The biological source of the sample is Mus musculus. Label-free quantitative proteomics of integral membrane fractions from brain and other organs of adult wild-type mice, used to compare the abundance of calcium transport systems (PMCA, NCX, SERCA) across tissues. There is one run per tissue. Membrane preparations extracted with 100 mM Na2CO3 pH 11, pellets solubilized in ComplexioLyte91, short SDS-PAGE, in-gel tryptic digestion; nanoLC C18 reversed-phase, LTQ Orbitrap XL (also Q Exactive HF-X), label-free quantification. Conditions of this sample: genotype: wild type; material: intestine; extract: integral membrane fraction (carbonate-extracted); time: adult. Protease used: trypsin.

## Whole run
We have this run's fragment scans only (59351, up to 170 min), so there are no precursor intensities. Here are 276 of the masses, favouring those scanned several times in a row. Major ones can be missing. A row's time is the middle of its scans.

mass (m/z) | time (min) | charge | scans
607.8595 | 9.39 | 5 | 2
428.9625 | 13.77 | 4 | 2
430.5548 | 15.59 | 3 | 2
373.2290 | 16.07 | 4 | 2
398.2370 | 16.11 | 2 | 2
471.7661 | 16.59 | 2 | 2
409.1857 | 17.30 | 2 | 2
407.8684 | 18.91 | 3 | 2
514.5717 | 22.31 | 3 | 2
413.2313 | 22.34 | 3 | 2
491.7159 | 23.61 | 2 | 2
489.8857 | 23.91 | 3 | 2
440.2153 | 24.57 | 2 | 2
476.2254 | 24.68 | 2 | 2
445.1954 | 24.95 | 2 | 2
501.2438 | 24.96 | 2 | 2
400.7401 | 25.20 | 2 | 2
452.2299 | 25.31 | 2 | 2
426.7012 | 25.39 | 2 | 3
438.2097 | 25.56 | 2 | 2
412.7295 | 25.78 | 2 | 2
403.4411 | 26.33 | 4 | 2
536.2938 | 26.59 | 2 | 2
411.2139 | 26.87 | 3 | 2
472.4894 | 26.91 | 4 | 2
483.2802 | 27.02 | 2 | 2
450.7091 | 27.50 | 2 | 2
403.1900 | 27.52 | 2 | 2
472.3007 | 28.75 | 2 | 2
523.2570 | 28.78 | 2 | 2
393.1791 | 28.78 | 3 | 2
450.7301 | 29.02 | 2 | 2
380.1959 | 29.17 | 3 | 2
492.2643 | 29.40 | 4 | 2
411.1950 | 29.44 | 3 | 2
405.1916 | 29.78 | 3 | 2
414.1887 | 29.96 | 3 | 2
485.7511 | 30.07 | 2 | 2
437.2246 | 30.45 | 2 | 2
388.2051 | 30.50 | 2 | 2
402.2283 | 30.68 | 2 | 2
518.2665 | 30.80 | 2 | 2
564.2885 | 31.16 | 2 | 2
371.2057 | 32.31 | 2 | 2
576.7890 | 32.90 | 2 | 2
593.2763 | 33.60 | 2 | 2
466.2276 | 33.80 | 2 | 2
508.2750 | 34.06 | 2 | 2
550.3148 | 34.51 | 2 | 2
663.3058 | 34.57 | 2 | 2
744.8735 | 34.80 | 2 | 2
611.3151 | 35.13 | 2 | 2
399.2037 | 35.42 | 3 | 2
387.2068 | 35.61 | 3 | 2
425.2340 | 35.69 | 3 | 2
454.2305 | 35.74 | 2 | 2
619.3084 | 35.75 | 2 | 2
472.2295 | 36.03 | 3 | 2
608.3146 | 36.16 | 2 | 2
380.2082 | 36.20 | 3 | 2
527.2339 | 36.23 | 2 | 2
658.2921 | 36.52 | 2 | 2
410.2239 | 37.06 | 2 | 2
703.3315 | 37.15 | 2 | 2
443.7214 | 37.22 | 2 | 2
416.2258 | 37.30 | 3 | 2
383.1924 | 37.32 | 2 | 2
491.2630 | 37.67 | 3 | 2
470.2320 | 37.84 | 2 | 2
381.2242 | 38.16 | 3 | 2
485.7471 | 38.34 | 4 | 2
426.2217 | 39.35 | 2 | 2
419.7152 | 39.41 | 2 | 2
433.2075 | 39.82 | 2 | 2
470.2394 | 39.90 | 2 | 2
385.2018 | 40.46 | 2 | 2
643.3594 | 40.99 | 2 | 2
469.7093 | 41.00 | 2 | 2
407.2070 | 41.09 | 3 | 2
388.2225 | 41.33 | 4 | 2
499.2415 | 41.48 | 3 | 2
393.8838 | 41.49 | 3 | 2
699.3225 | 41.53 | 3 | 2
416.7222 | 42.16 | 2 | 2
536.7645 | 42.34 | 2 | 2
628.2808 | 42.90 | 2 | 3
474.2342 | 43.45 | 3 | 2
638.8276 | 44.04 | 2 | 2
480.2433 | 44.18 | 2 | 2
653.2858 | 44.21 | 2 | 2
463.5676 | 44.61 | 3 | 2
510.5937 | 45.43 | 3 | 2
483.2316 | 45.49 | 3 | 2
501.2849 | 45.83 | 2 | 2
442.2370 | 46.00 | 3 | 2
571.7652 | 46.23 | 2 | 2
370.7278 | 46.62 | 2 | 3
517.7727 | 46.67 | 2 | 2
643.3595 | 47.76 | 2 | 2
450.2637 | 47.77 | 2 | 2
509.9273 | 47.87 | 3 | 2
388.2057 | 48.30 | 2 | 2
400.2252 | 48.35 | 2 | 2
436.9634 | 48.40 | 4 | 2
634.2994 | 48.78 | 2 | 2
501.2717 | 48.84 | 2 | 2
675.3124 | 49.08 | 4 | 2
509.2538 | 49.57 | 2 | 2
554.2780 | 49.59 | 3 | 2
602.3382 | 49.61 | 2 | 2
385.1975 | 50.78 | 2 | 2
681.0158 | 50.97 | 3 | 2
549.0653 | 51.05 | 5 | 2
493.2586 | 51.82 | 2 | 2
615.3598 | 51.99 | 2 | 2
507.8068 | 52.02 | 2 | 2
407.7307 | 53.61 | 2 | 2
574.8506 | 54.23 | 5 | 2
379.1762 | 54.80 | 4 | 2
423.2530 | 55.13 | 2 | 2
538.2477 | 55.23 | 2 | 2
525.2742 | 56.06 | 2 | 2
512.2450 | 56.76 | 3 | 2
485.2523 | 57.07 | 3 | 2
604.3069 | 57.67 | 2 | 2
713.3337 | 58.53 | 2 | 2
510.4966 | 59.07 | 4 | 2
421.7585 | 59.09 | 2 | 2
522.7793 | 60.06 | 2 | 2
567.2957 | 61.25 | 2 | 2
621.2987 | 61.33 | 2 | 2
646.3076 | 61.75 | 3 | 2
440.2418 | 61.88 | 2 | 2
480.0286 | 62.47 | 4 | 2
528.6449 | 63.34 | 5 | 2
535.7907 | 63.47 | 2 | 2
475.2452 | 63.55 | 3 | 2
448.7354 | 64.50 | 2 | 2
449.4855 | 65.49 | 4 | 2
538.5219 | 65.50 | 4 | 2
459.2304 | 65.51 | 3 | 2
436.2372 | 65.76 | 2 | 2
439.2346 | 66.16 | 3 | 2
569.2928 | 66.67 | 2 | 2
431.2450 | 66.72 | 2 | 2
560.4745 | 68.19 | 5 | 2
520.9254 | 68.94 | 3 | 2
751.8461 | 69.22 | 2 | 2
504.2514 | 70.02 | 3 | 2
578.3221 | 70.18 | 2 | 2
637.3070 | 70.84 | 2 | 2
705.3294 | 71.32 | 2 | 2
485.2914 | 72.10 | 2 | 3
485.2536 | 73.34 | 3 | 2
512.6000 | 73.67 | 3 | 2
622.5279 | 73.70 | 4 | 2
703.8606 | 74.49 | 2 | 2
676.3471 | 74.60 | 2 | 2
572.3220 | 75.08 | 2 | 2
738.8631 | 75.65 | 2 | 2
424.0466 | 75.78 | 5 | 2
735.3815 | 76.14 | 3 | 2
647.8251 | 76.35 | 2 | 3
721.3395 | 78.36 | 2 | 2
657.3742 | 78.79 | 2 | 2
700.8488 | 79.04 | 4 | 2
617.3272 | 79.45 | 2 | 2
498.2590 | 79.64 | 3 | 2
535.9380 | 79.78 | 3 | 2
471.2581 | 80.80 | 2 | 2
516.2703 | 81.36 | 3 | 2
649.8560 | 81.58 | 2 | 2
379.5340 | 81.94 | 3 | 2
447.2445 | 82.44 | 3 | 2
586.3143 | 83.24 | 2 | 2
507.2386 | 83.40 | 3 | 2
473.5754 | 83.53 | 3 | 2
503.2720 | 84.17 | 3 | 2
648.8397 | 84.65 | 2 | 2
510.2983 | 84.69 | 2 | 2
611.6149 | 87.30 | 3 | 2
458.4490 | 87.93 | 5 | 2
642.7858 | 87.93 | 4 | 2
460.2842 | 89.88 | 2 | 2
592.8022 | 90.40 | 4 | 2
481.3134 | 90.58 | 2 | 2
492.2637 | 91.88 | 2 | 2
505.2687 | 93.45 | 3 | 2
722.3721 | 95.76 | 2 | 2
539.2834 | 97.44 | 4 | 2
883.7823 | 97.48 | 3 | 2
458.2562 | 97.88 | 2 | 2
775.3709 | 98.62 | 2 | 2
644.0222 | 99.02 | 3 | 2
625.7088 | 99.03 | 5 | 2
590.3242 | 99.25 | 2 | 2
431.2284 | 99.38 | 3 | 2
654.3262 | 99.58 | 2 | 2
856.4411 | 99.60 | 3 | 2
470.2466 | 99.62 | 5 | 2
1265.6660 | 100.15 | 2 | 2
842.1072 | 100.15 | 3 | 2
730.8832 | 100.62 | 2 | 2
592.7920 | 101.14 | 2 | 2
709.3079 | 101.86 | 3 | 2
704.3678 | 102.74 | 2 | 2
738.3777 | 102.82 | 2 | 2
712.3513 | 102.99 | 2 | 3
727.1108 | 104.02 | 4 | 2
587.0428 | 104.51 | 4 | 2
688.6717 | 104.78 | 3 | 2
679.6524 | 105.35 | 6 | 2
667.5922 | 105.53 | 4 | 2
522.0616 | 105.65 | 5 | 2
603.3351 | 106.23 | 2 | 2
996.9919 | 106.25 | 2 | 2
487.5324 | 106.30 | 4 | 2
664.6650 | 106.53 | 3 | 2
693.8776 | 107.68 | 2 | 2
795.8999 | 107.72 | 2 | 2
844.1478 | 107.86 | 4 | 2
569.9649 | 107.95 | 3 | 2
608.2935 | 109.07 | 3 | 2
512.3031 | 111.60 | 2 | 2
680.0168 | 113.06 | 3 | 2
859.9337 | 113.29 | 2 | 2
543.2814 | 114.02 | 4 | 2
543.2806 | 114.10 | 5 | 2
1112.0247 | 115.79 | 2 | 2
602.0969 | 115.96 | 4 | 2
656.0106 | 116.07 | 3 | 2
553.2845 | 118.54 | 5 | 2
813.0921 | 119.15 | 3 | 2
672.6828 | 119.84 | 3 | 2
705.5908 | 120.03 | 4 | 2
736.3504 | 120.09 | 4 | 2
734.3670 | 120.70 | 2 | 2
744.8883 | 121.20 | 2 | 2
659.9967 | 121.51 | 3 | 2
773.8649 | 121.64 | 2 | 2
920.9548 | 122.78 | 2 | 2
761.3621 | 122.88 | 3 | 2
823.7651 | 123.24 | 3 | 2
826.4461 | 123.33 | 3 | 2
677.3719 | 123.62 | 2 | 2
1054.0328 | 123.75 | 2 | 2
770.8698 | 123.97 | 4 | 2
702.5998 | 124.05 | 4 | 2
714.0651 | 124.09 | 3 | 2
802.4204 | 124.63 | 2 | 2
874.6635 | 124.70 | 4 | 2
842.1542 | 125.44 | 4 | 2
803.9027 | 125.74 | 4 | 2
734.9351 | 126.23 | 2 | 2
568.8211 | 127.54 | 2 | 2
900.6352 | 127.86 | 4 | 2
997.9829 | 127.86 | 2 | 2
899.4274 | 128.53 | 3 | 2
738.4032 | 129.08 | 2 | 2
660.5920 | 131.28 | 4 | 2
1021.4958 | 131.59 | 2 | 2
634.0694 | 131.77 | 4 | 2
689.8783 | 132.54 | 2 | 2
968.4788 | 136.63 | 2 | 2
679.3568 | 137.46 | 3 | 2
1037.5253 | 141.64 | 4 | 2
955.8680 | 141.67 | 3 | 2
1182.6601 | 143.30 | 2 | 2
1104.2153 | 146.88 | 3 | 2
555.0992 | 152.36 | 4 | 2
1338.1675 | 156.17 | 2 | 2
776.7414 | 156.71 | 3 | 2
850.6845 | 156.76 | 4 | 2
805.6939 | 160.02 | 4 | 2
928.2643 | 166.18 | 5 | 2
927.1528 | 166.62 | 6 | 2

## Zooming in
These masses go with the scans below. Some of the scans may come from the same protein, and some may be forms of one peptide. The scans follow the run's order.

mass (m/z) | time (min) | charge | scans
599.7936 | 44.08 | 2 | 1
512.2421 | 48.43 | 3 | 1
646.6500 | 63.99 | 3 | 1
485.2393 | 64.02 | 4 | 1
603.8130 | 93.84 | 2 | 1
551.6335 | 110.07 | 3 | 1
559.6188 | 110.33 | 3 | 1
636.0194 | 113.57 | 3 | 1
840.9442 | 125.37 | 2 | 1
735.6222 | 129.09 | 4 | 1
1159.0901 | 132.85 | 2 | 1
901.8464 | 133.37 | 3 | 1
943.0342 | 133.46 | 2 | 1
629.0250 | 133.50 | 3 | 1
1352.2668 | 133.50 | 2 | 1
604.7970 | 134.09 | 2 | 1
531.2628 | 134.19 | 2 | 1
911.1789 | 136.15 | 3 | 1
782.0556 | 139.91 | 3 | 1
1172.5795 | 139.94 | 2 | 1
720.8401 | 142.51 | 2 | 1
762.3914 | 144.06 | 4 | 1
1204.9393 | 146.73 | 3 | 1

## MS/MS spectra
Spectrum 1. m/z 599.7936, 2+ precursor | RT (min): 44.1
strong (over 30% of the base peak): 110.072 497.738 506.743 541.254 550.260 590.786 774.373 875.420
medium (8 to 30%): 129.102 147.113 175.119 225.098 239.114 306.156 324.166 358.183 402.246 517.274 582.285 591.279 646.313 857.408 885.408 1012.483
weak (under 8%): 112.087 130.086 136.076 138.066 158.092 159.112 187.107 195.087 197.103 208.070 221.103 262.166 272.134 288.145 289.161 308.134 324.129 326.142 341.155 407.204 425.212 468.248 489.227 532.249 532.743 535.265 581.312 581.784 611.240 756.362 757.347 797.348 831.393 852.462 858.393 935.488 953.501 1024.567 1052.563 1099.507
Peak identities:
  110.072 Imm-H
  112.087 Imm-R-NH3
  158.092 y1-NH3
  159.112 a2
  175.119 y1
  187.107 b2
  197.103 internal SH-CO
  221.103 internal HT-H2O
  225.098 internal SH
  239.114 internal HT
  272.134 y2-NH3
  289.161 y2
  306.156 b3-H2O
  324.166 b3
  402.246 y3
  407.204 b4-H2O
  425.212 b4
  497.738 y8-H2O(2+)
  506.743 y8(2+)
  517.274 y4
  535.265 b5-H2O
  541.254 y9-H2O(2+)
  550.260 y9(2+)
  590.786 precursor-H2O(2+)
  591.279 precursor-NH3(2+)
  646.313 y5
  756.362 y6-H2O
  757.347 y6-NH3
  774.373 y6
  797.348 b7
  857.408 y7-H2O
  858.393 y7-NH3
  875.420 y7
  1012.483 y8
  1099.507 y9
ID: VSHTQEDLNR [99%]
Protein: UDP-glucuronosyltransferase 1A7 (Ugt1a7, Q6ZQM8)

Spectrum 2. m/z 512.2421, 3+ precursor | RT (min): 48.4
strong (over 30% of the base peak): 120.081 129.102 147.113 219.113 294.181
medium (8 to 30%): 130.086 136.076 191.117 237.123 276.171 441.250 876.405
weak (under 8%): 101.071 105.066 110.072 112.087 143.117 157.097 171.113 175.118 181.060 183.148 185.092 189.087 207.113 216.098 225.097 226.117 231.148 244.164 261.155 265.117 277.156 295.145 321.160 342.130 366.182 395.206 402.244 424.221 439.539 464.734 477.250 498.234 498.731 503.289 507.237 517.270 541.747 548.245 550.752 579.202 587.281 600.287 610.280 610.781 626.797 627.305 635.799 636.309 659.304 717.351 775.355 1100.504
Against scan 1, this peptide measures about 336.13 Da heavier. Shared peaks include scan 1's y1, y3 and y4.
Peak identities:
  110.072 Imm-H
  112.087 Imm-R-NH3
  136.076 Imm-Y
  175.118 y1
  237.123 a2
  265.117 b2
  321.160 b6-H2O(2+)
  402.244 y3
  498.234 y8-H2O(2+)
  498.731 y8-H2O(2+) isotope
  507.237 y8(2+)
  517.270 y4
  541.747 y9-H2O(2+)
  550.752 y9(2+)
  600.287 y10(2+)
  626.797 y11-H2O(2+)
  635.799 y11(2+)
  659.304 b6
  775.355 y6
  876.405 y7
  1100.504 y9
ID: TYAVSHTQ[+0.9840]EDLNR [95%]
Protein: UDP-glucuronosyltransferase 1A7 (Ugt1a7, Q6ZQM8)

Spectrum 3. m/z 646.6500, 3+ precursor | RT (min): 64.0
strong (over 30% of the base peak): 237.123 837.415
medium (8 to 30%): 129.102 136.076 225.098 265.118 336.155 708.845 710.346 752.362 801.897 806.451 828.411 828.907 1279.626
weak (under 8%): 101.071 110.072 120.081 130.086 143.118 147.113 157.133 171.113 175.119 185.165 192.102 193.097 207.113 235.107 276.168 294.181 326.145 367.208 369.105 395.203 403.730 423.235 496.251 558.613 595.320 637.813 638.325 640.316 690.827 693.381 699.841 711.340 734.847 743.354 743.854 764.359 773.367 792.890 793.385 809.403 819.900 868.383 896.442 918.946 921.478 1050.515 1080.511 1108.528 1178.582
Relative to scan 2, the neutral mass is about 403.22 Da heavier. The peaks in common include that scan's b2. Shifted by that mass, divided by the ion's charge: scan 2's y6 to 1178.582 (y9 here), y7 to 1279.626 (y10 here), y8(2+) to 708.845 (y11(2+) here), y9(2+) to 752.362 (y12(2+) here), y10(2+) to 801.897 (y13(2+) here).
Peak identities:
  101.071 Imm-Q
  110.072 Imm-H
  120.081 Imm-F
  129.102 y1-H2O
  130.086 y1-NH3
  136.076 Imm-Y
  143.118 internal AV-CO
  147.113 y1
  171.113 internal AV
  207.113 internal YA-CO
  225.098 internal SH
  235.107 internal YA
  237.123 a2
  265.118 b2
  276.168 y2-H2O
  294.181 y2
  326.145 internal SHT
  336.155 b3
  395.203 internal AVSH
  403.730 y6(2+)
  558.613 y14(3+)
  640.316 y10(2+)
  699.841 y11-H2O(2+)
  708.845 y11(2+)
  743.354 y12-H2O(2+)
  743.854 y12-NH3(2+)
  752.362 y12(2+)
  792.890 y13-H2O(2+)
  793.385 y13-NH3(2+)
  801.897 y13(2+)
  806.451 y6
  828.411 y14-H2O(2+)
  828.907 y14-NH3(2+)
  837.415 y14(2+)
  918.946 y15(2+)
  921.478 y7
  1050.515 y8
  1178.582 y9
  1279.626 y10
ID: TYAVSHTQEDLNREFK [99%]
Protein: UDP-glucuronosyltransferase 1A7 (Ugt1a7, Q6ZQM8)

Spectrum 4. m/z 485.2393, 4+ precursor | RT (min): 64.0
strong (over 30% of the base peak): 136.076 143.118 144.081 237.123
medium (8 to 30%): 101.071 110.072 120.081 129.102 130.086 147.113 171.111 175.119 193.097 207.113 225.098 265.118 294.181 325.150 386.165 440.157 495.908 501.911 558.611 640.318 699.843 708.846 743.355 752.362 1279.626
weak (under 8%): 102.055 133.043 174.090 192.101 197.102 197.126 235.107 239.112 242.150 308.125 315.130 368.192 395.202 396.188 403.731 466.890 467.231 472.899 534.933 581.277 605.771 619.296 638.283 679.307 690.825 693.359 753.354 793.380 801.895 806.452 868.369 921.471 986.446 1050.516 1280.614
Same neutral mass as scan 3, at another charge and at about the same time. The peaks in common include scan 3's y7, y8, y10, y10(2+), y11(2+), y12(2+), y13(2+) and y14(3+).
Peak identities:
  101.071 Imm-Q
  102.055 Imm-E
  110.072 Imm-H
  120.081 Imm-F
  129.102 y1-H2O
  130.086 y1-NH3
  136.076 Imm-Y
  143.118 internal AV-CO
  147.113 y1
  171.111 internal AV
  197.102 internal SH-CO
  207.113 internal YA-CO
  225.098 internal SH
  235.107 internal YA
  237.123 a2
  239.112 internal HT
  265.118 b2
  294.181 y2
  395.202 internal AVSH
  403.731 y6(2+)
  472.899 y11(3+)
  501.911 y12(3+)
  534.933 y13(3+)
  558.611 y14(3+)
  581.277 y9-NH3(2+)
  640.318 y10(2+)
  699.843 y11-H2O(2+)
  708.846 y11(2+)
  743.355 y12-H2O(2+)
  752.362 y12(2+)
  793.380 y13-NH3(2+)
  801.895 y13(2+)
  806.452 y6
  921.471 y7
  1050.516 y8
  1279.626 y10
ID: TYAVSHTQEDLNREFK [99%]
Protein: UDP-glucuronosyltransferase 1A7 (Ugt1a7, Q6ZQM8)

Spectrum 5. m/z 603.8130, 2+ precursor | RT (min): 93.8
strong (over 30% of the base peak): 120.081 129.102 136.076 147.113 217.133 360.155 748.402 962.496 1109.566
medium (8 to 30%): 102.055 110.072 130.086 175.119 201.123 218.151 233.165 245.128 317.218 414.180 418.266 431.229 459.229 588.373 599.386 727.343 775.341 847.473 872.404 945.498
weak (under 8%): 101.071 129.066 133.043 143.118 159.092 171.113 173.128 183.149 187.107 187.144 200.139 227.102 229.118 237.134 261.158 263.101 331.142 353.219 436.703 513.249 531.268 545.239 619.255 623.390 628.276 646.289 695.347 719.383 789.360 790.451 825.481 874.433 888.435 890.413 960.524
Peak identities:
  120.081 Imm-F
  129.102 y1-H2O
  130.086 y1-NH3
  133.043 Imm-C(cam)
  143.118 internal GL-CO
  147.113 y1
  171.113 internal GL
  200.139 y2-H2O
  201.123 y2-NH3
  217.133 a2
  218.151 y2
  245.128 b2
  263.101 internal FD
  317.218 y3
  331.142 internal C[+57.0215]GL
  360.155 b3
  418.266 y4
  431.229 a4
  459.229 b4
  588.373 y6
  619.255 b5
  748.402 y7
  789.360 b7
  847.473 y8
  872.404 b8-H2O
  890.413 b8
  962.496 y9
  1109.566 y10
ID: PFDVC[+57.0215]GLTVAK [99%]
Protein: UDP-glucuronosyltransferase 1A7 (Ugt1a7, Q6ZQM8)

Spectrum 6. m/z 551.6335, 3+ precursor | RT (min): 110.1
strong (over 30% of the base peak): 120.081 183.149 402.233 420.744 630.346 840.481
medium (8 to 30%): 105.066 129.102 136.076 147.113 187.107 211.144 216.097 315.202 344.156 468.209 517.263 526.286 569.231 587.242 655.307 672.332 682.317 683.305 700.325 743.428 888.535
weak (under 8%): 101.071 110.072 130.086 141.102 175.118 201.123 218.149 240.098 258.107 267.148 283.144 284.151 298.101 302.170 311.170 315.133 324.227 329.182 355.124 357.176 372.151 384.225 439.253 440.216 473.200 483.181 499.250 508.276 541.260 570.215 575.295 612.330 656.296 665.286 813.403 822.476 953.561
Peak identities:
  101.071 Imm-Q
  129.102 y1-H2O
  130.086 y1-NH3
  147.113 y1
  183.149 internal LP-CO
  201.123 y2-NH3
  211.144 internal LP
  216.097 b2
  218.149 y2
  240.098 internal QE-H2O
  258.107 internal QE
  315.202 y3
  324.227 internal ILP
  344.156 b3
  357.176 internal EGGI
  372.151 internal QEGG
  384.225 y4-H2O
  402.233 y4
  420.744 y8(2+)
  439.253 internal PLLD
  473.200 b4
  499.250 y5-H2O
  517.263 y5
  526.286 internal PLLDS
  569.231 b6-H2O
  570.215 b6-NH3
  587.242 b6
  612.330 y6-H2O
  630.346 y6
  672.332 a7
  682.317 b7-H2O
  683.305 b7-NH3
  700.325 b7
  743.428 y7
  813.403 b8
  822.476 y8-H2O
  840.481 y8
  953.561 y9
ID: SQQEGGILPLLDSPAK [99%]
Protein: UDP-glucuronosyltransferase 1A7 (Ugt1a7, Q6ZQM8)

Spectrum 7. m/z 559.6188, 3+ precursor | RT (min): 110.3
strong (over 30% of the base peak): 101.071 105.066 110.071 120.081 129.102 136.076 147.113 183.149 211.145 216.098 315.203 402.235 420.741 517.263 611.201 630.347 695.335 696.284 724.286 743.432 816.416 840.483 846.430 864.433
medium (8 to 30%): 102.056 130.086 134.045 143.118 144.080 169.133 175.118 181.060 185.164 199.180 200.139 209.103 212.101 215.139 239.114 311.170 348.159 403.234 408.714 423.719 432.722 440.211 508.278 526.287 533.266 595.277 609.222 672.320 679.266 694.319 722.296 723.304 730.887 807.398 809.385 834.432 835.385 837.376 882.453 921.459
Relative to scan 6, this peptide measures about 23.96 Da heavier. The peaks in common include that scan's y1, y3, y4, y5, y6, y7, y8 and y8(2+). Moved by the same mass: scan 6's b6 to 611.201, b7 to 724.286, b8 to 837.376.
Peak identities:
  101.071 Imm-Q
  129.102 y1-H2O
  130.086 y1-NH3
  147.113 y1
  200.139 y2-H2O
  216.098 b2
  315.203 y3
  402.235 y4
  420.741 y8(2+)
  517.263 y5
  526.287 internal PLLDS
  611.201 b6
  630.347 y6
  724.286 b7
  743.432 y7
  837.376 b8
  840.483 y8
ID: SQQEGGILPLLDSPAK with an aluminium ion in place of three protons (+23.958 Da) (unlocalised) [90%]
Protein: UDP-glucuronosyltransferase 1A7 (Ugt1a7, Q6ZQM8)

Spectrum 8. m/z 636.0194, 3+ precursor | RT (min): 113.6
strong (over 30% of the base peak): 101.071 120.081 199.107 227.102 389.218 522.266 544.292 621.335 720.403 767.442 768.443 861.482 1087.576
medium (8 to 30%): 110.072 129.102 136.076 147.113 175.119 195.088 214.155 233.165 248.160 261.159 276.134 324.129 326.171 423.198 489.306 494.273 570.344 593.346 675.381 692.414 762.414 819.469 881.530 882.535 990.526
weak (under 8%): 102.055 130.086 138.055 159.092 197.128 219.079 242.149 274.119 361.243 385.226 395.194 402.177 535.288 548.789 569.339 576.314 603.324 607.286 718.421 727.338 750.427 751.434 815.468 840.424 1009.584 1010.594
Peak identities:
  101.071 Imm-Q
  102.055 Imm-E
  110.072 Imm-H
  129.102 y1-H2O
  130.086 y1-NH3
  147.113 y1
  159.092 Imm-W
  195.088 b2
  197.128 internal VP
  199.107 internal PE-CO
  214.155 internal QL-CO
  227.102 internal PE
  242.149 internal QL
  248.160 y2
  274.119 internal SW
  324.129 b3
  326.171 internal VPE
  361.243 y3
  402.177 internal SWQ
  423.198 b4
  489.306 y4
  494.273 a5
  522.266 b5
  535.288 y9-H2O(2+)
  544.292 y9(2+)
  603.324 b6-H2O
  621.335 b6
  675.381 y5
  720.403 b7
  727.338 internal PEVSWQ
  762.414 y6
  819.469 b8
  861.482 y7
  990.526 y8
  1087.576 y9
ID: GHEVVVVVPEVSWQLTK [99%]
Protein: UDP-glucuronosyltransferase 1A7 (Ugt1a7, Q6ZQM8)

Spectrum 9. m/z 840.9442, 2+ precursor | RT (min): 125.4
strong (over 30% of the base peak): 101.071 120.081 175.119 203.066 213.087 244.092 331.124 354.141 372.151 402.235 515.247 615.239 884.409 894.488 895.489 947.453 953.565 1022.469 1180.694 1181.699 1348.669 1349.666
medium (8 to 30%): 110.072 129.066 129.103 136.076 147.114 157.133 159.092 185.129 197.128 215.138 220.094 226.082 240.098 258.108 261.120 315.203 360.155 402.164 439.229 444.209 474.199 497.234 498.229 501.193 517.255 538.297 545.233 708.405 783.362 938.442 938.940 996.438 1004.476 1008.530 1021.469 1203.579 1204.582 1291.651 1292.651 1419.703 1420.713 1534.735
Compared with scan 6, the neutral mass is about 28.00 Da heavier. Recurring here: that scan's y1, y3, y4, y5 and y9. Moved by the same mass: that scan's b2 to 244.092, b3 to 372.151, b4 to 501.193, b6 to 615.239.
Peak identities:
  101.071 Imm-Q
  129.103 y1-H2O
  147.114 y1
  226.082 b2-H2O
  244.092 b2
  315.203 y3
  354.141 b3-H2O
  372.151 b3
  402.235 y4
  501.193 b4
  517.255 y5
  615.239 b6
  953.565 y9
  1180.694 y12
  1181.699 y12 isotope
  1348.669 b13-H2O
  1349.666 b13-NH3
ID: [+27.9949]-SQQEGGILPLLDSPAK [75%] or S[+27.9949]QQEGGILPLLDSPAK [10%]
The doubt is over which residue is modified.
Protein: UDP-glucuronosyltransferase 1A7 (Ugt1a7, Q6ZQM8)

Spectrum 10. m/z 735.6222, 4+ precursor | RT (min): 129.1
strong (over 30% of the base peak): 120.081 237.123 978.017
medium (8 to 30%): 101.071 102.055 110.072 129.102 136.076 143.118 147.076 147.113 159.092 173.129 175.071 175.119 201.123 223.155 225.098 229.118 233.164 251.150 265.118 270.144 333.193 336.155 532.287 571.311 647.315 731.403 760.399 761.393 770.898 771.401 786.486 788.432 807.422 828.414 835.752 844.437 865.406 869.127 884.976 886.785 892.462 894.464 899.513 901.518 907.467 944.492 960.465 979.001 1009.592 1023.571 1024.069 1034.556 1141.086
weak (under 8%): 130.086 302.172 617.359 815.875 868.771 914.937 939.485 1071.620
Compared with scan 3, the neutral mass is about 1001.53 Da heavier. Recurring here: that scan's b2, b3 and y1. Shifted by that mass, divided by the ion's charge: that scan's y10(2+) to 1141.086 (y18(2+) here), y14(3+) to 892.462 (y22(3+) here).
Peak identities:
  101.071 Imm-Q
  102.055 Imm-E
  110.072 Imm-H
  120.081 Imm-F
  129.102 y1-H2O
  130.086 y1-NH3
  136.076 Imm-Y
  147.113 y1
  159.092 Imm-W
  225.098 internal SH
  237.123 a2
  265.118 b2
  333.193 y2
  336.155 b3
  532.287 y4
  647.315 y5
  760.399 y6
  835.752 y20(3+)
  868.771 y21(3+)
  892.462 y22(3+)
  907.467 y7
  960.465 b16(2+)
  1141.086 y18(2+)
ID: TYAVSHTQEDLNREFKIFIDAQWK [90%]
Protein: UDP-glucuronosyltransferase 1A7 (Ugt1a7, Q6ZQM8)
Likely also present: DIATGLIGPLITC[+57.0215]K [z=2] - b2 229.118, b6 571.311, y7 788.432, y8 901.518, y10 1071.620

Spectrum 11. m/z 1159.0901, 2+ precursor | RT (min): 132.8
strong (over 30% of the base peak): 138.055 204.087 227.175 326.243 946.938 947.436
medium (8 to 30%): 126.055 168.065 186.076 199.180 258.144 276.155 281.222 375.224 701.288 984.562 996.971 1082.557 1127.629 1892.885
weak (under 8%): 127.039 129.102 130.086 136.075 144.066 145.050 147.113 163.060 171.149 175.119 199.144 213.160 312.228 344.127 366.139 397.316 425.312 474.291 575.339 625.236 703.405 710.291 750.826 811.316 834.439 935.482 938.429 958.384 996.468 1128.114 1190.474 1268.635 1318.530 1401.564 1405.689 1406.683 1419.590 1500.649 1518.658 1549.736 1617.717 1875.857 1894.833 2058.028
Peak identities:
  129.102 y1-H2O
  130.086 y1-NH3
  147.113 y1
  171.149 internal VV-CO
  199.144 internal VV
  199.180 a2
  213.160 internal LV
  227.175 b2
  258.144 y2-H2O
  276.155 y2
  312.228 internal LVV
  326.243 b3
  344.127 internal PMD
  375.224 y3
  397.316 a4
  425.312 b4
  474.291 y4
  575.339 y5
  625.236 internal PMDGSH
  703.405 y6
  834.439 y7
  935.482 y8
  938.429 y16-NH3(2+)
  946.938 y16(2+)
  947.436 y16(2+) isotope
  996.468 y17(2+)
  996.971 y17(2+) isotope
  1082.557 y9
  1268.635 y10
  1405.689 y11
  1406.683 y11 isotope
  1549.736 y13
ID: LLVVPMDGSHWFTMQTVVEK [99%]
Protein: UDP-glucuronosyltransferase 1A7 (Ugt1a7, Q6ZQM8)

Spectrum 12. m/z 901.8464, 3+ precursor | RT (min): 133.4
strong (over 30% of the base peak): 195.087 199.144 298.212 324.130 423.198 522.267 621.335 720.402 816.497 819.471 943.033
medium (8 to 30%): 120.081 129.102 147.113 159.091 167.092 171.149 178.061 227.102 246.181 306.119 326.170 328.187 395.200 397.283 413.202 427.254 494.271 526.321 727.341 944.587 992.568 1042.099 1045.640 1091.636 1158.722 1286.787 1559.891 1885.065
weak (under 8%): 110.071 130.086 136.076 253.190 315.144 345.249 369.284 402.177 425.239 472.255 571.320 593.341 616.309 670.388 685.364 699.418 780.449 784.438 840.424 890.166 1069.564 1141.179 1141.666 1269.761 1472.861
Compared with scan 8, this peptide measures about 797.48 Da heavier. Shared peaks include that scan's b2, b3, b4, b5, b6, b7, b8 and y1. Shifted by that mass: scan 8's y2 to 1045.640 (y9 here), y3 to 1158.722 (y10 here), y4 to 1286.787 (y11 here), y5 to 1472.861 (y12 here), y6 to 1559.891 (y13 here).
Peak identities:
  110.071 Imm-H
  120.081 Imm-F
  129.102 y1-H2O
  130.086 y1-NH3
  147.113 y1
  159.091 Imm-W
  167.092 a2
  171.149 internal VV-CO
  195.087 b2
  199.144 internal VV
  227.102 internal PE
  246.181 y2
  298.212 internal VVV
  306.119 b3-H2O
  315.144 internal WQ
  324.130 b3
  326.170 internal VPE
  328.187 internal EVV
  345.249 y3
  395.200 a4
  397.283 internal VVVV
  402.177 internal SWQ
  413.202 internal PEVS
  423.198 b4
  425.239 internal VVPE
  427.254 internal EVVV
  472.255 internal PLNF
  494.271 a5
  522.267 b5
  571.320 internal PLNFV
  593.341 a6
  621.335 b6
  670.388 internal PLNFVV
  720.402 b7
  727.341 internal PEVSWQ
  780.449 y13(2+)
  816.497 y7
  819.471 b8
  943.033 y16(2+)
  944.587 y8
  992.568 y17(2+)
  1042.099 y18(2+)
  1045.640 y9
  1091.636 y19(2+)
  1158.722 y10
  1269.761 y11-NH3
  1286.787 y11
  1472.861 y12
  1559.891 y13
  1885.065 y16
ID: GHEVVVVVPEVSWQLTKPLNFVVK [99%]
Protein: UDP-glucuronosyltransferase 1A7 (Ugt1a7, Q6ZQM8)

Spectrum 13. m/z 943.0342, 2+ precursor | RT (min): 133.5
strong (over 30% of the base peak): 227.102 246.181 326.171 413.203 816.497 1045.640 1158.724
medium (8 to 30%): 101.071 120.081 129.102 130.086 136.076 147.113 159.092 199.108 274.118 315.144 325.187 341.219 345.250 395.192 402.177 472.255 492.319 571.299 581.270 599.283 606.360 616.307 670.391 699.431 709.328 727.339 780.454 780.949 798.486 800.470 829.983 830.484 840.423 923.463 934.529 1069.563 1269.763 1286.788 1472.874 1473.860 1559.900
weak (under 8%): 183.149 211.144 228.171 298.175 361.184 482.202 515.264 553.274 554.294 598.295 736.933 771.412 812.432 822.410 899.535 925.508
Against scan 12, this peptide measures about 818.46 Da lighter. Recurring here: that scan's y3, y7, y9, y10, y11, y12, y13 and y13(2+).
Peak identities:
  101.071 Imm-Q
  120.081 Imm-F
  129.102 y1-H2O
  130.086 y1-NH3
  147.113 y1
  159.092 Imm-W
  183.149 internal PL-CO
  199.108 a2
  211.144 internal PL
  227.102 b2
  228.171 y2-H2O
  246.181 y2
  274.118 internal SW
  298.175 a3
  315.144 internal WQ
  325.187 internal PLN
  326.171 b3
  345.250 y3
  361.184 internal NFV
  395.192 b4-H2O
  402.177 internal SWQ
  413.203 b4
  472.255 internal PLNF
  492.319 y4
  515.264 internal SWQL
  581.270 b5-H2O
  599.283 b5
  606.360 y5
  670.391 internal PLNFVV
  709.328 b6-H2O
  727.339 b6
  736.933 y12(2+)
  780.454 y13(2+)
  780.949 y13(2+) isotope
  812.432 a7
  816.497 y7
  822.410 b7-H2O
  829.983 y14(2+)
  830.484 y14(2+) isotope
  840.423 b7
  923.463 b8-H2O
  1045.640 y9
  1069.563 b9
  1158.724 y10
  1269.763 y11-NH3
  1286.788 y11
  1472.874 y12
  1559.900 y13
ID: PEVSWQLTKPLNFVVK [99%]
Protein: UDP-glucuronosyltransferase 1A7 (Ugt1a7, Q6ZQM8)

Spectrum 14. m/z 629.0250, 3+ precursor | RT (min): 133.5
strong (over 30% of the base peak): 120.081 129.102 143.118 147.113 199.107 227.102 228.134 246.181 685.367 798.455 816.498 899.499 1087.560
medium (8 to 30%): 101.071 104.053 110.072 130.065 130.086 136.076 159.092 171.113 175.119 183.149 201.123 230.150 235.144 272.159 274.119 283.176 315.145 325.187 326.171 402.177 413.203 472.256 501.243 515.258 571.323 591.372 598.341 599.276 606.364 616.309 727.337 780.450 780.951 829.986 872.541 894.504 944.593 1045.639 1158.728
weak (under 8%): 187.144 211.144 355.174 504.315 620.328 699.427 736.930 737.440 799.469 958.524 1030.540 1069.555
The same neutral mass as scan 13, at another charge and at about the same time. The peaks in common include that scan's y2, y5, y7, y9, y10, y12(2+), y13(2+) and y14(2+).
Peak identities:
  101.071 Imm-Q
  120.081 Imm-F
  129.102 y1-H2O
  130.086 y1-NH3
  147.113 y1
  159.092 Imm-W
  183.149 internal PL-CO
  199.107 a2
  211.144 internal PL
  227.102 b2
  228.134 internal LN
  230.150 internal TK
  246.181 y2
  274.119 internal SW
  315.145 internal WQ
  325.187 internal PLN
  326.171 b3
  402.177 internal SWQ
  413.203 b4
  472.256 internal PLNF
  501.243 internal VSWQ
  515.258 internal SWQL
  571.323 internal PLNFV
  599.276 b5
  606.364 y5
  727.337 b6
  736.930 y12(2+)
  780.450 y13(2+)
  780.951 y13(2+) isotope
  799.469 y7-NH3
  816.498 y7
  829.986 y14(2+)
  894.504 y15(2+)
  944.593 y8
  1045.639 y9
  1069.555 b9
  1158.728 y10
ID: PEVSWQLTKPLNFVVK [99%]
Protein: UDP-glucuronosyltransferase 1A7 (Ugt1a7, Q6ZQM8)

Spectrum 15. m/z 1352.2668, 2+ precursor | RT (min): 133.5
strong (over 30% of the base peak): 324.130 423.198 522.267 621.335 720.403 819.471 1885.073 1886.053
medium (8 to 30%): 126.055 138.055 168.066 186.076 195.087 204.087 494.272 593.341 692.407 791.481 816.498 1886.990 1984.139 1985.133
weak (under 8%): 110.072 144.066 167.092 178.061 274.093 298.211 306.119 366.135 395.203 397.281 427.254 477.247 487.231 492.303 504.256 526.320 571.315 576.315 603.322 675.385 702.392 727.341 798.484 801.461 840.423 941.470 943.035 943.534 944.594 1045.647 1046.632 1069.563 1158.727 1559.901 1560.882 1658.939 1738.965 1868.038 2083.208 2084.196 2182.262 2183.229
Same neutral mass as scan 12, in a different charge state and at about the same time. Recurring here: scan 12's b8, y7, y8, y9, y10, y13, y16 and y16(2+).
Peak identities:
  110.072 Imm-H
  167.092 a2
  195.087 b2
  298.211 internal VVV
  306.119 b3-H2O
  324.130 b3
  395.203 a4
  397.281 internal VVVV
  423.198 b4
  427.254 internal EVVV
  494.272 a5
  504.256 b5-H2O
  522.267 b5
  593.341 a6
  603.322 b6-H2O
  621.335 b6
  692.407 a7
  702.392 b7-H2O
  720.403 b7
  727.341 internal PEVSWQ
  791.481 a8
  801.461 b8-H2O
  816.498 y7
  819.471 b8
  943.035 y16(2+)
  943.534 y16(2+) isotope
  944.594 y8
  1045.647 y9
  1158.727 y10
  1559.901 y13
  1868.038 y16-NH3
  1885.073 y16
  1984.139 y17
  1985.133 y17 isotope
  2083.208 y18
  2084.196 y18 isotope
  2182.262 y19
ID: GHEVVVVVPEVSWQLTKPLNFVVK [99%]
Protein: UDP-glucuronosyltransferase 1A7 (Ugt1a7, Q6ZQM8)

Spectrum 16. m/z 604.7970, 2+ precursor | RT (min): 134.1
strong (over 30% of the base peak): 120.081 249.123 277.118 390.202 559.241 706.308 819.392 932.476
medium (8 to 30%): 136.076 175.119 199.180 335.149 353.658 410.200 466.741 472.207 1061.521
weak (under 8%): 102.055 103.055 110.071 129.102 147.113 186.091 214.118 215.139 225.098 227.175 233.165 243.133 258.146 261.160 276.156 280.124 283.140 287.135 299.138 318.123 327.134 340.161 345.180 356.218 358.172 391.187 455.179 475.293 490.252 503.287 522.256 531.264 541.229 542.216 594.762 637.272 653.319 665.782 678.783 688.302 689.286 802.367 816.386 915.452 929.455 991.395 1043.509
Peak identities:
  102.055 Imm-E
  110.071 Imm-H
  120.081 Imm-F
  175.119 y1
  199.180 internal LL-CO
  215.139 internal EL-CO
  225.098 internal SH
  227.175 internal LL
  233.165 internal LF-CO
  243.133 internal EL
  249.123 a2
  261.160 internal LF
  277.118 b2
  280.124 y4(2+)
  318.123 y2-NH3
  335.149 y2
  353.658 y5(2+)
  356.218 internal ELL
  390.202 b3
  410.200 y6(2+)
  455.179 y3-NH3
  466.741 y7(2+)
  472.207 y3
  475.293 a4
  503.287 b4
  522.256 y8-H2O(2+)
  531.264 y8(2+)
  541.229 y4-H2O
  542.216 y4-NH3
  559.241 y4
  688.302 y5-H2O
  689.286 y5-NH3
  706.308 y5
  802.367 y6-NH3
  819.392 y6
  915.452 y7-NH3
  932.476 y7
  1043.509 y8-H2O
  1061.521 y8
ID: FELLFSHC[+57.0215]R [99%]
Protein: UDP-glucuronosyltransferase 1A7 (Ugt1a7, Q6ZQM8)

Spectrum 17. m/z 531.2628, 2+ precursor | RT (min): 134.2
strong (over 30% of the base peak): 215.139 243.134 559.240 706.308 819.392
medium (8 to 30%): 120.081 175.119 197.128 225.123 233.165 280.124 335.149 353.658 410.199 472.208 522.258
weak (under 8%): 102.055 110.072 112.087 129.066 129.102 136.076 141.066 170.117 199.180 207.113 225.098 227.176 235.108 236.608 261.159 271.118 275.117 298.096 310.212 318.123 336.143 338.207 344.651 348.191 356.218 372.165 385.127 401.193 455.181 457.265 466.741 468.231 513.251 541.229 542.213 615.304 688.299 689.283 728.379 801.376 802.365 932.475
Compared with scan 16, the neutral mass is about 147.07 Da lighter. The peaks in common include that scan's y4, y4(2+), y5, y5(2+), y6, y6(2+), y7 and y7(2+). Moved by the same mass: scan 16's b3 to 243.134 (b2 here), b4 to 356.218 (b3 here).
Peak identities:
  102.055 a1
  110.072 Imm-H
  112.087 Imm-R-NH3
  120.081 Imm-F
  175.119 y1
  199.180 internal LL-CO
  207.113 internal FS-CO
  215.139 a2
  225.098 internal SH
  225.123 b2-H2O
  227.176 internal LL
  233.165 internal LF-CO
  235.108 internal FS
  243.134 b2
  261.159 internal LF
  271.118 y4-H2O(2+)
  280.124 y4(2+)
  298.096 internal HC[+57.0215]
  318.123 y2-NH3
  335.149 y2
  338.207 b3-H2O
  344.651 y5-H2O(2+)
  348.191 internal LFS
  353.658 y5(2+)
  356.218 b3
  372.165 internal FSH
  385.127 internal SHC[+57.0215]
  401.193 y6-H2O(2+)
  410.199 y6(2+)
  455.181 y3-NH3
  466.741 y7(2+)
  472.208 y3
  522.258 precursor-H2O(2+)
  541.229 y4-H2O
  542.213 y4-NH3
  559.240 y4
  688.299 y5-H2O
  689.283 y5-NH3
  706.308 y5
  801.376 y6-H2O
  802.365 y6-NH3
  819.392 y6
  932.475 y7
ID: ELLFSHC[+57.0215]R [99%]
Protein: UDP-glucuronosyltransferase 1A7 (Ugt1a7, Q6ZQM8)

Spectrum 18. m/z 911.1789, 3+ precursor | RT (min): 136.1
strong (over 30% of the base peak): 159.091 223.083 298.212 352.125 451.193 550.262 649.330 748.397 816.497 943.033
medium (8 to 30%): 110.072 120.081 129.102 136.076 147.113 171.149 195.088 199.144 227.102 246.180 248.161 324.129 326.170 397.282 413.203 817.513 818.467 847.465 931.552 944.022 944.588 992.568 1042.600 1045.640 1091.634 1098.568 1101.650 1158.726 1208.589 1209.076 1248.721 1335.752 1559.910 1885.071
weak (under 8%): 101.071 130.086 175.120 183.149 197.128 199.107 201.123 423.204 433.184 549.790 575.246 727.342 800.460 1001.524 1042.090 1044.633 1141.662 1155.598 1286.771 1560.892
Relative to scan 15, this peptide measures about 28.00 Da heavier. Recurring here: that scan's y7, y8, y9, y10, y16 and y16(2+). Shifted by that mass: that scan's b2 to 223.083, b3 to 352.125, b4 to 451.193, b5 to 550.262, b6 to 649.330.
Peak identities:
  101.071 Imm-Q
  110.072 Imm-H
  120.081 Imm-F
  129.102 y1-H2O
  130.086 y1-NH3
  147.113 y1
  159.091 Imm-W
  171.149 internal VV-CO
  195.088 a2
  197.128 internal VP
  199.107 internal PE-CO
  199.144 internal VV
  223.083 b2
  227.102 internal PE
  246.180 y2
  298.212 internal VVV
  324.129 a3
  326.170 internal VPE
  352.125 b3
  397.282 internal VVVV
  413.203 internal PEVS
  433.184 b4-H2O
  451.193 b4
  550.262 b5
  649.330 b6
  727.342 internal PEVSWQ
  748.397 b7
  816.497 y7
  847.465 b8
  943.033 y16(2+)
  944.588 y8
  992.568 y17(2+)
  1045.640 y9
  1091.634 y19(2+)
  1158.726 y10
  1286.771 y11
  1885.071 y16
ID: [+27.9949]-GHEVVVVVPEVSWQLTKPLNFVVK [90%]
Protein: UDP-glucuronosyltransferase 1A7 (Ugt1a7, Q6ZQM8)

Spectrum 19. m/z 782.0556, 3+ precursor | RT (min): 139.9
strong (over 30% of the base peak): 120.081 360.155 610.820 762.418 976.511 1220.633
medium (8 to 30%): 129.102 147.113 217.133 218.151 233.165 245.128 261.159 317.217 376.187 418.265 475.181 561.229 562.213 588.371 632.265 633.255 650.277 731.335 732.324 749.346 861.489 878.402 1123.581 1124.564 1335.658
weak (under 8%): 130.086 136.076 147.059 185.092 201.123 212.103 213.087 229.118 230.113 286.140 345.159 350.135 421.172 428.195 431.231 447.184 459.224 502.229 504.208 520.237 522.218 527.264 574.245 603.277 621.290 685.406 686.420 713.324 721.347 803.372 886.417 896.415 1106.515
Compared with scan 5, the neutral mass is about 1137.53 Da heavier. Shared peaks include scan 5's y1, y2, y3, y4 and y6.
Peak identities:
  120.081 Imm-F
  129.102 y1-H2O
  130.086 y1-NH3
  147.113 y1
  201.123 y2-NH3
  212.103 b2-H2O
  213.087 b2-NH3
  217.133 internal PF-CO
  218.151 y2
  229.118 internal LD
  230.113 b2
  233.165 internal FL-CO
  245.128 internal PF
  261.159 internal FL
  286.140 internal DAV
  317.217 y3
  345.159 internal C[+71.0371]GL
  350.135 internal SFD
  360.155 internal DPF
  376.187 internal FLD
  418.265 y4
  421.172 internal SFDA
  447.184 b4-NH3
  459.224 internal PFDV
  475.181 internal DPFD
  561.229 b5-H2O
  562.213 b5-NH3
  588.371 y6
  610.820 y11(2+)
  632.265 b6-H2O
  633.255 b6-NH3
  650.277 b6
  721.347 a7
  731.335 b7-H2O
  732.324 b7-NH3
  749.346 b7
  762.418 y7
  861.489 y8
  878.402 b8-H2O
  896.415 b8
  976.511 y9
  1106.515 b10-H2O
  1123.581 y10
  1220.633 y11
  1335.658 y12
ID: QTSFDAVFLDPFDVC[+71.0371]GLTVAK [90%]
Protein: UDP-glucuronosyltransferase 1A7 (Ugt1a7, Q6ZQM8)

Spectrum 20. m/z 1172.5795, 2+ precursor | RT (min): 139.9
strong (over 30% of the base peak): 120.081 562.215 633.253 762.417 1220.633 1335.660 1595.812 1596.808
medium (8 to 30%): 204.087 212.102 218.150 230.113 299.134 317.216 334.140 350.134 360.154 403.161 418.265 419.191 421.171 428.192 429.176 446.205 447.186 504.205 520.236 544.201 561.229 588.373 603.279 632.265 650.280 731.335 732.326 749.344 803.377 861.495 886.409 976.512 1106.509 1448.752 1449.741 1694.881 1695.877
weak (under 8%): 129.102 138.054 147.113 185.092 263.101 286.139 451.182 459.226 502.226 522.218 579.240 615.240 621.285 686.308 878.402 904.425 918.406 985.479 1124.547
The same neutral mass as scan 19, in a different charge state and at about the same time. The peaks in common include that scan's y2, y3, y4, y6, y7, y9, y11 and y12.
Peak identities:
  120.081 Imm-F
  129.102 y1-H2O
  147.113 y1
  212.102 b2-H2O
  218.150 y2
  230.113 b2
  263.101 internal FD
  286.139 internal DAV
  299.134 b3-H2O
  317.216 y3
  334.140 internal FDA
  350.134 internal SFD
  360.154 internal DPF
  418.265 y4
  421.171 internal SFDA
  446.205 b4-H2O
  447.186 b4-NH3
  451.182 internal TSFD
  459.226 internal PFDV
  561.229 b5-H2O
  562.215 b5-NH3
  579.240 b5
  588.373 y6
  632.265 b6-H2O
  633.253 b6-NH3
  650.280 b6
  731.335 b7-H2O
  732.326 b7-NH3
  749.344 b7
  762.417 y7
  878.402 b8-H2O
  976.512 y9
  1106.509 b10-H2O
  1220.633 y11
  1335.660 y12
  1448.752 y13
  1595.812 y14
  1596.808 y14 isotope
  1694.881 y15
  1695.877 y15 isotope
ID: QTSFDAVFLDPFDVC[+71.0371]GLTVAK [90%]
Protein: UDP-glucuronosyltransferase 1A7 (Ugt1a7, Q6ZQM8)

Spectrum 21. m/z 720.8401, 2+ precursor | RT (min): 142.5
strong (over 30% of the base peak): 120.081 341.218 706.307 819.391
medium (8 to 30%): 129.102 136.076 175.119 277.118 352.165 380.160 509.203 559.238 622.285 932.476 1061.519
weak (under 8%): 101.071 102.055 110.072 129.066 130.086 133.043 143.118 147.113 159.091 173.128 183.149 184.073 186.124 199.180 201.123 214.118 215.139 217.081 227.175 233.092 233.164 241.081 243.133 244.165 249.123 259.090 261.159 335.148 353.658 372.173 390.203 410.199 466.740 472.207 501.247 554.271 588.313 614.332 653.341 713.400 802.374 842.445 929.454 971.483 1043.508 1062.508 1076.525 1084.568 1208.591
Against scan 16, the neutral mass is about 232.09 Da heavier. The peaks in common include scan 16's y4, y5, y5(2+), y6, y6(2+), y7, y7(2+) and y8. Shifted by that mass: scan 16's b2 to 509.203 (b4 here), b3 to 622.285 (b5 here).
Peak identities:
  102.055 Imm-E
  110.072 Imm-H
  120.081 Imm-F
  133.043 Imm-C(cam)
  175.119 y1
  199.180 internal LL-CO
  215.139 internal EL-CO
  227.175 internal LL
  233.092 b2
  233.164 internal LF-CO
  243.133 internal EL
  249.123 internal FE-CO
  261.159 internal LF
  277.118 internal FE
  335.148 y2
  352.165 a3
  353.658 y5(2+)
  380.160 b3
  390.203 internal FEL
  410.199 y6(2+)
  466.740 y7(2+)
  472.207 y3
  509.203 b4
  559.238 y4
  622.285 b5
  706.307 y5
  819.391 y6
  932.476 y7
  1043.508 y8-H2O
  1061.519 y8
  1208.591 y9
ID: [+27.9949]-GFFELLFSHC[+57.0215]R [90%]
Protein: UDP-glucuronosyltransferase 1A7 (Ugt1a7, Q6ZQM8)

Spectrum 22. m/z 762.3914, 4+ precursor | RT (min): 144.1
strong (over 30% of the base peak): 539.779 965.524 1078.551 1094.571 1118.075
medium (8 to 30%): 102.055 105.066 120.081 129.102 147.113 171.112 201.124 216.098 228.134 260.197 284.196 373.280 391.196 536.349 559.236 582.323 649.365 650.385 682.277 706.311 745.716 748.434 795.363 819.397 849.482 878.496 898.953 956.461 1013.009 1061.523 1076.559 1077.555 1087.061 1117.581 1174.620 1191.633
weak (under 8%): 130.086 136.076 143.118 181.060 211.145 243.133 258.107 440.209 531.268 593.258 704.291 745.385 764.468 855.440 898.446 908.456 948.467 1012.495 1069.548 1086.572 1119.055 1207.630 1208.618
Relative to scan 16, this peptide measures about 1837.96 Da heavier. The peaks in common include scan 16's y4, y5, y6, y8 and y8(2+).
Peak identities:
  102.055 Imm-E
  120.081 Imm-F
  216.098 b2
  531.268 y8(2+)
  559.236 y4
  706.311 y5
  745.385 y19(3+)
  745.716 y19(3+) isotope
  819.397 y6
  898.446 y15(2+)
  898.953 y15(2+) isotope
  1012.495 y17(2+)
  1061.523 y8
  1117.581 y19(2+)
  1118.075 y19(2+) isotope
ID: SQQEGGILPLLDSPAKGFFELLFSHC[+57.0215]R [90%]
Protein: UDP-glucuronosyltransferase 1A7 (Ugt1a7, Q6ZQM8)
Likely also present: IGLLDHVTNDIESDINYLLK [z=3] - y1 147.113, b2 171.112, y2 260.197, b3 284.196, y3 373.280, y4 536.349, b6 649.365, y5 650.385, b7 748.434, b8 849.482, y7 878.496, y8 965.524, b10 1078.551, y9 1094.571, b11 1191.633

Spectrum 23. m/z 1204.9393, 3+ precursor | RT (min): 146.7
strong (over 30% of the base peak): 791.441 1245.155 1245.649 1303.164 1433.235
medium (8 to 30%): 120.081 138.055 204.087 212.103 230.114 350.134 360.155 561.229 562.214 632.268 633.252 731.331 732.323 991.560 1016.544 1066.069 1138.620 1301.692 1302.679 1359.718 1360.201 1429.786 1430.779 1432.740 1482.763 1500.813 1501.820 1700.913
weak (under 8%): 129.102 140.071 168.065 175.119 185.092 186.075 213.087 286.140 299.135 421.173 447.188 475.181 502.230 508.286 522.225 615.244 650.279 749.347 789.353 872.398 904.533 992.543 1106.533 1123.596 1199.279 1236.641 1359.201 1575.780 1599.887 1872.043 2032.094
Compared with scan 19, the neutral mass is about 1268.65 Da heavier. The peaks in common include scan 19's b2, b6 and b7. Moved by the same mass, divided by the ion's charge: that scan's y11(2+) to 1245.155 (y22(2+) here).
Peak identities:
  120.081 Imm-F
  175.119 y1
  185.092 internal PS
  212.103 b2-H2O
  213.087 b2-NH3
  230.114 b2
  286.140 internal DAV
  299.135 b3-H2O
  350.134 internal SFD
  360.155 internal DPF
  421.173 internal SFDA
  447.188 b4-NH3
  475.181 internal DPFD
  508.286 y4
  561.229 b5-H2O
  562.214 b5-NH3
  632.268 b6-H2O
  633.252 b6-NH3
  650.279 b6
  731.331 b7-H2O
  732.323 b7-NH3
  749.347 b7
  791.441 y7
  904.533 y8
  991.560 y9
  1138.620 y10
  1199.279 precursor-NH3(3+)
  1236.641 y22-NH3(2+)
  1245.155 y22(2+)
  1245.649 y22(2+) isotope
  1301.692 y11
  1302.679 y23(2+)
  1359.201 y24(2+)
  1429.786 y12
  1430.779 y12 isotope
  1432.740 y25(2+)
  1500.813 y13
  1501.820 y13 isotope
  1599.887 y14
ID: QTSFDAVFLDPFDVC[+57.0215]GLTVAKYFSLPSVVFSR [99%]
Protein: UDP-glucuronosyltransferase 1A7 (Ugt1a7, Q6ZQM8)

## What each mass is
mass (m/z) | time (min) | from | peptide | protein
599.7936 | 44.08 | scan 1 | VSHTQEDLNR | Ugt1a7
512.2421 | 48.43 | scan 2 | TYAVSHTQ[+0.9840]EDLNR | Ugt1a7
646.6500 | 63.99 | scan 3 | TYAVSHTQEDLNREFK | Ugt1a7
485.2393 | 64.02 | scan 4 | TYAVSHTQEDLNREFK | Ugt1a7
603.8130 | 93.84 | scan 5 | PFDVC[+57.0215]GLTVAK | Ugt1a7
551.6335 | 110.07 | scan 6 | SQQEGGILPLLDSPAK | Ugt1a7
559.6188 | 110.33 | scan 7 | SQQEGGILPLLDSPAK and an aluminium ion in place of three protons (+23.958 Da), position not fixed by the fragments | Ugt1a7
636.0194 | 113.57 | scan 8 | GHEVVVVVPEVSWQLTK | Ugt1a7
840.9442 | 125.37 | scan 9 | [+27.9949]-SQQEGGILPLLDSPAK (site uncertain) | Ugt1a7
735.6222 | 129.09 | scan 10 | TYAVSHTQEDLNREFKIFIDAQWK | Ugt1a7
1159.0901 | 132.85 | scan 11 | LLVVPMDGSHWFTMQTVVEK | Ugt1a7
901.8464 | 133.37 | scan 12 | GHEVVVVVPEVSWQLTKPLNFVVK | Ugt1a7
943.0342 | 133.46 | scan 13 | PEVSWQLTKPLNFVVK | Ugt1a7
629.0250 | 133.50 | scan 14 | PEVSWQLTKPLNFVVK | Ugt1a7
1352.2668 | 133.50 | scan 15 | GHEVVVVVPEVSWQLTKPLNFVVK | Ugt1a7
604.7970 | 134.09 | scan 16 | FELLFSHC[+57.0215]R | Ugt1a7
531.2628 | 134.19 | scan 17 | ELLFSHC[+57.0215]R | Ugt1a7
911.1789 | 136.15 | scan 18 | [+27.9949]-GHEVVVVVPEVSWQLTKPLNFVVK | Ugt1a7
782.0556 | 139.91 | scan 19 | QTSFDAVFLDPFDVC[+71.0371]GLTVAK | Ugt1a7
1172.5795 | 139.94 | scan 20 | QTSFDAVFLDPFDVC[+71.0371]GLTVAK | Ugt1a7
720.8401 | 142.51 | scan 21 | [+27.9949]-GFFELLFSHC[+57.0215]R | Ugt1a7
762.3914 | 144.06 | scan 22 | SQQEGGILPLLDSPAKGFFELLFSHC[+57.0215]R | Ugt1a7
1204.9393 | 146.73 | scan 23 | QTSFDAVFLDPFDVC[+57.0215]GLTVAKYFSLPSVVFSR | Ugt1a7

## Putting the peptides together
- Scans 1, 2, 3, 4, 5, 6, 7, 8, 9, 10, 11, 12, 13, 14, 15, 16, 17, 18, 19, 20, 21, 22 and 23: 16 peptides of UDP-glucuronosyltransferase 1A7 (Ugt1a7, Q6ZQM8). These scans cover residues 28-47, 52-126 and 140-171 of its 531 residues.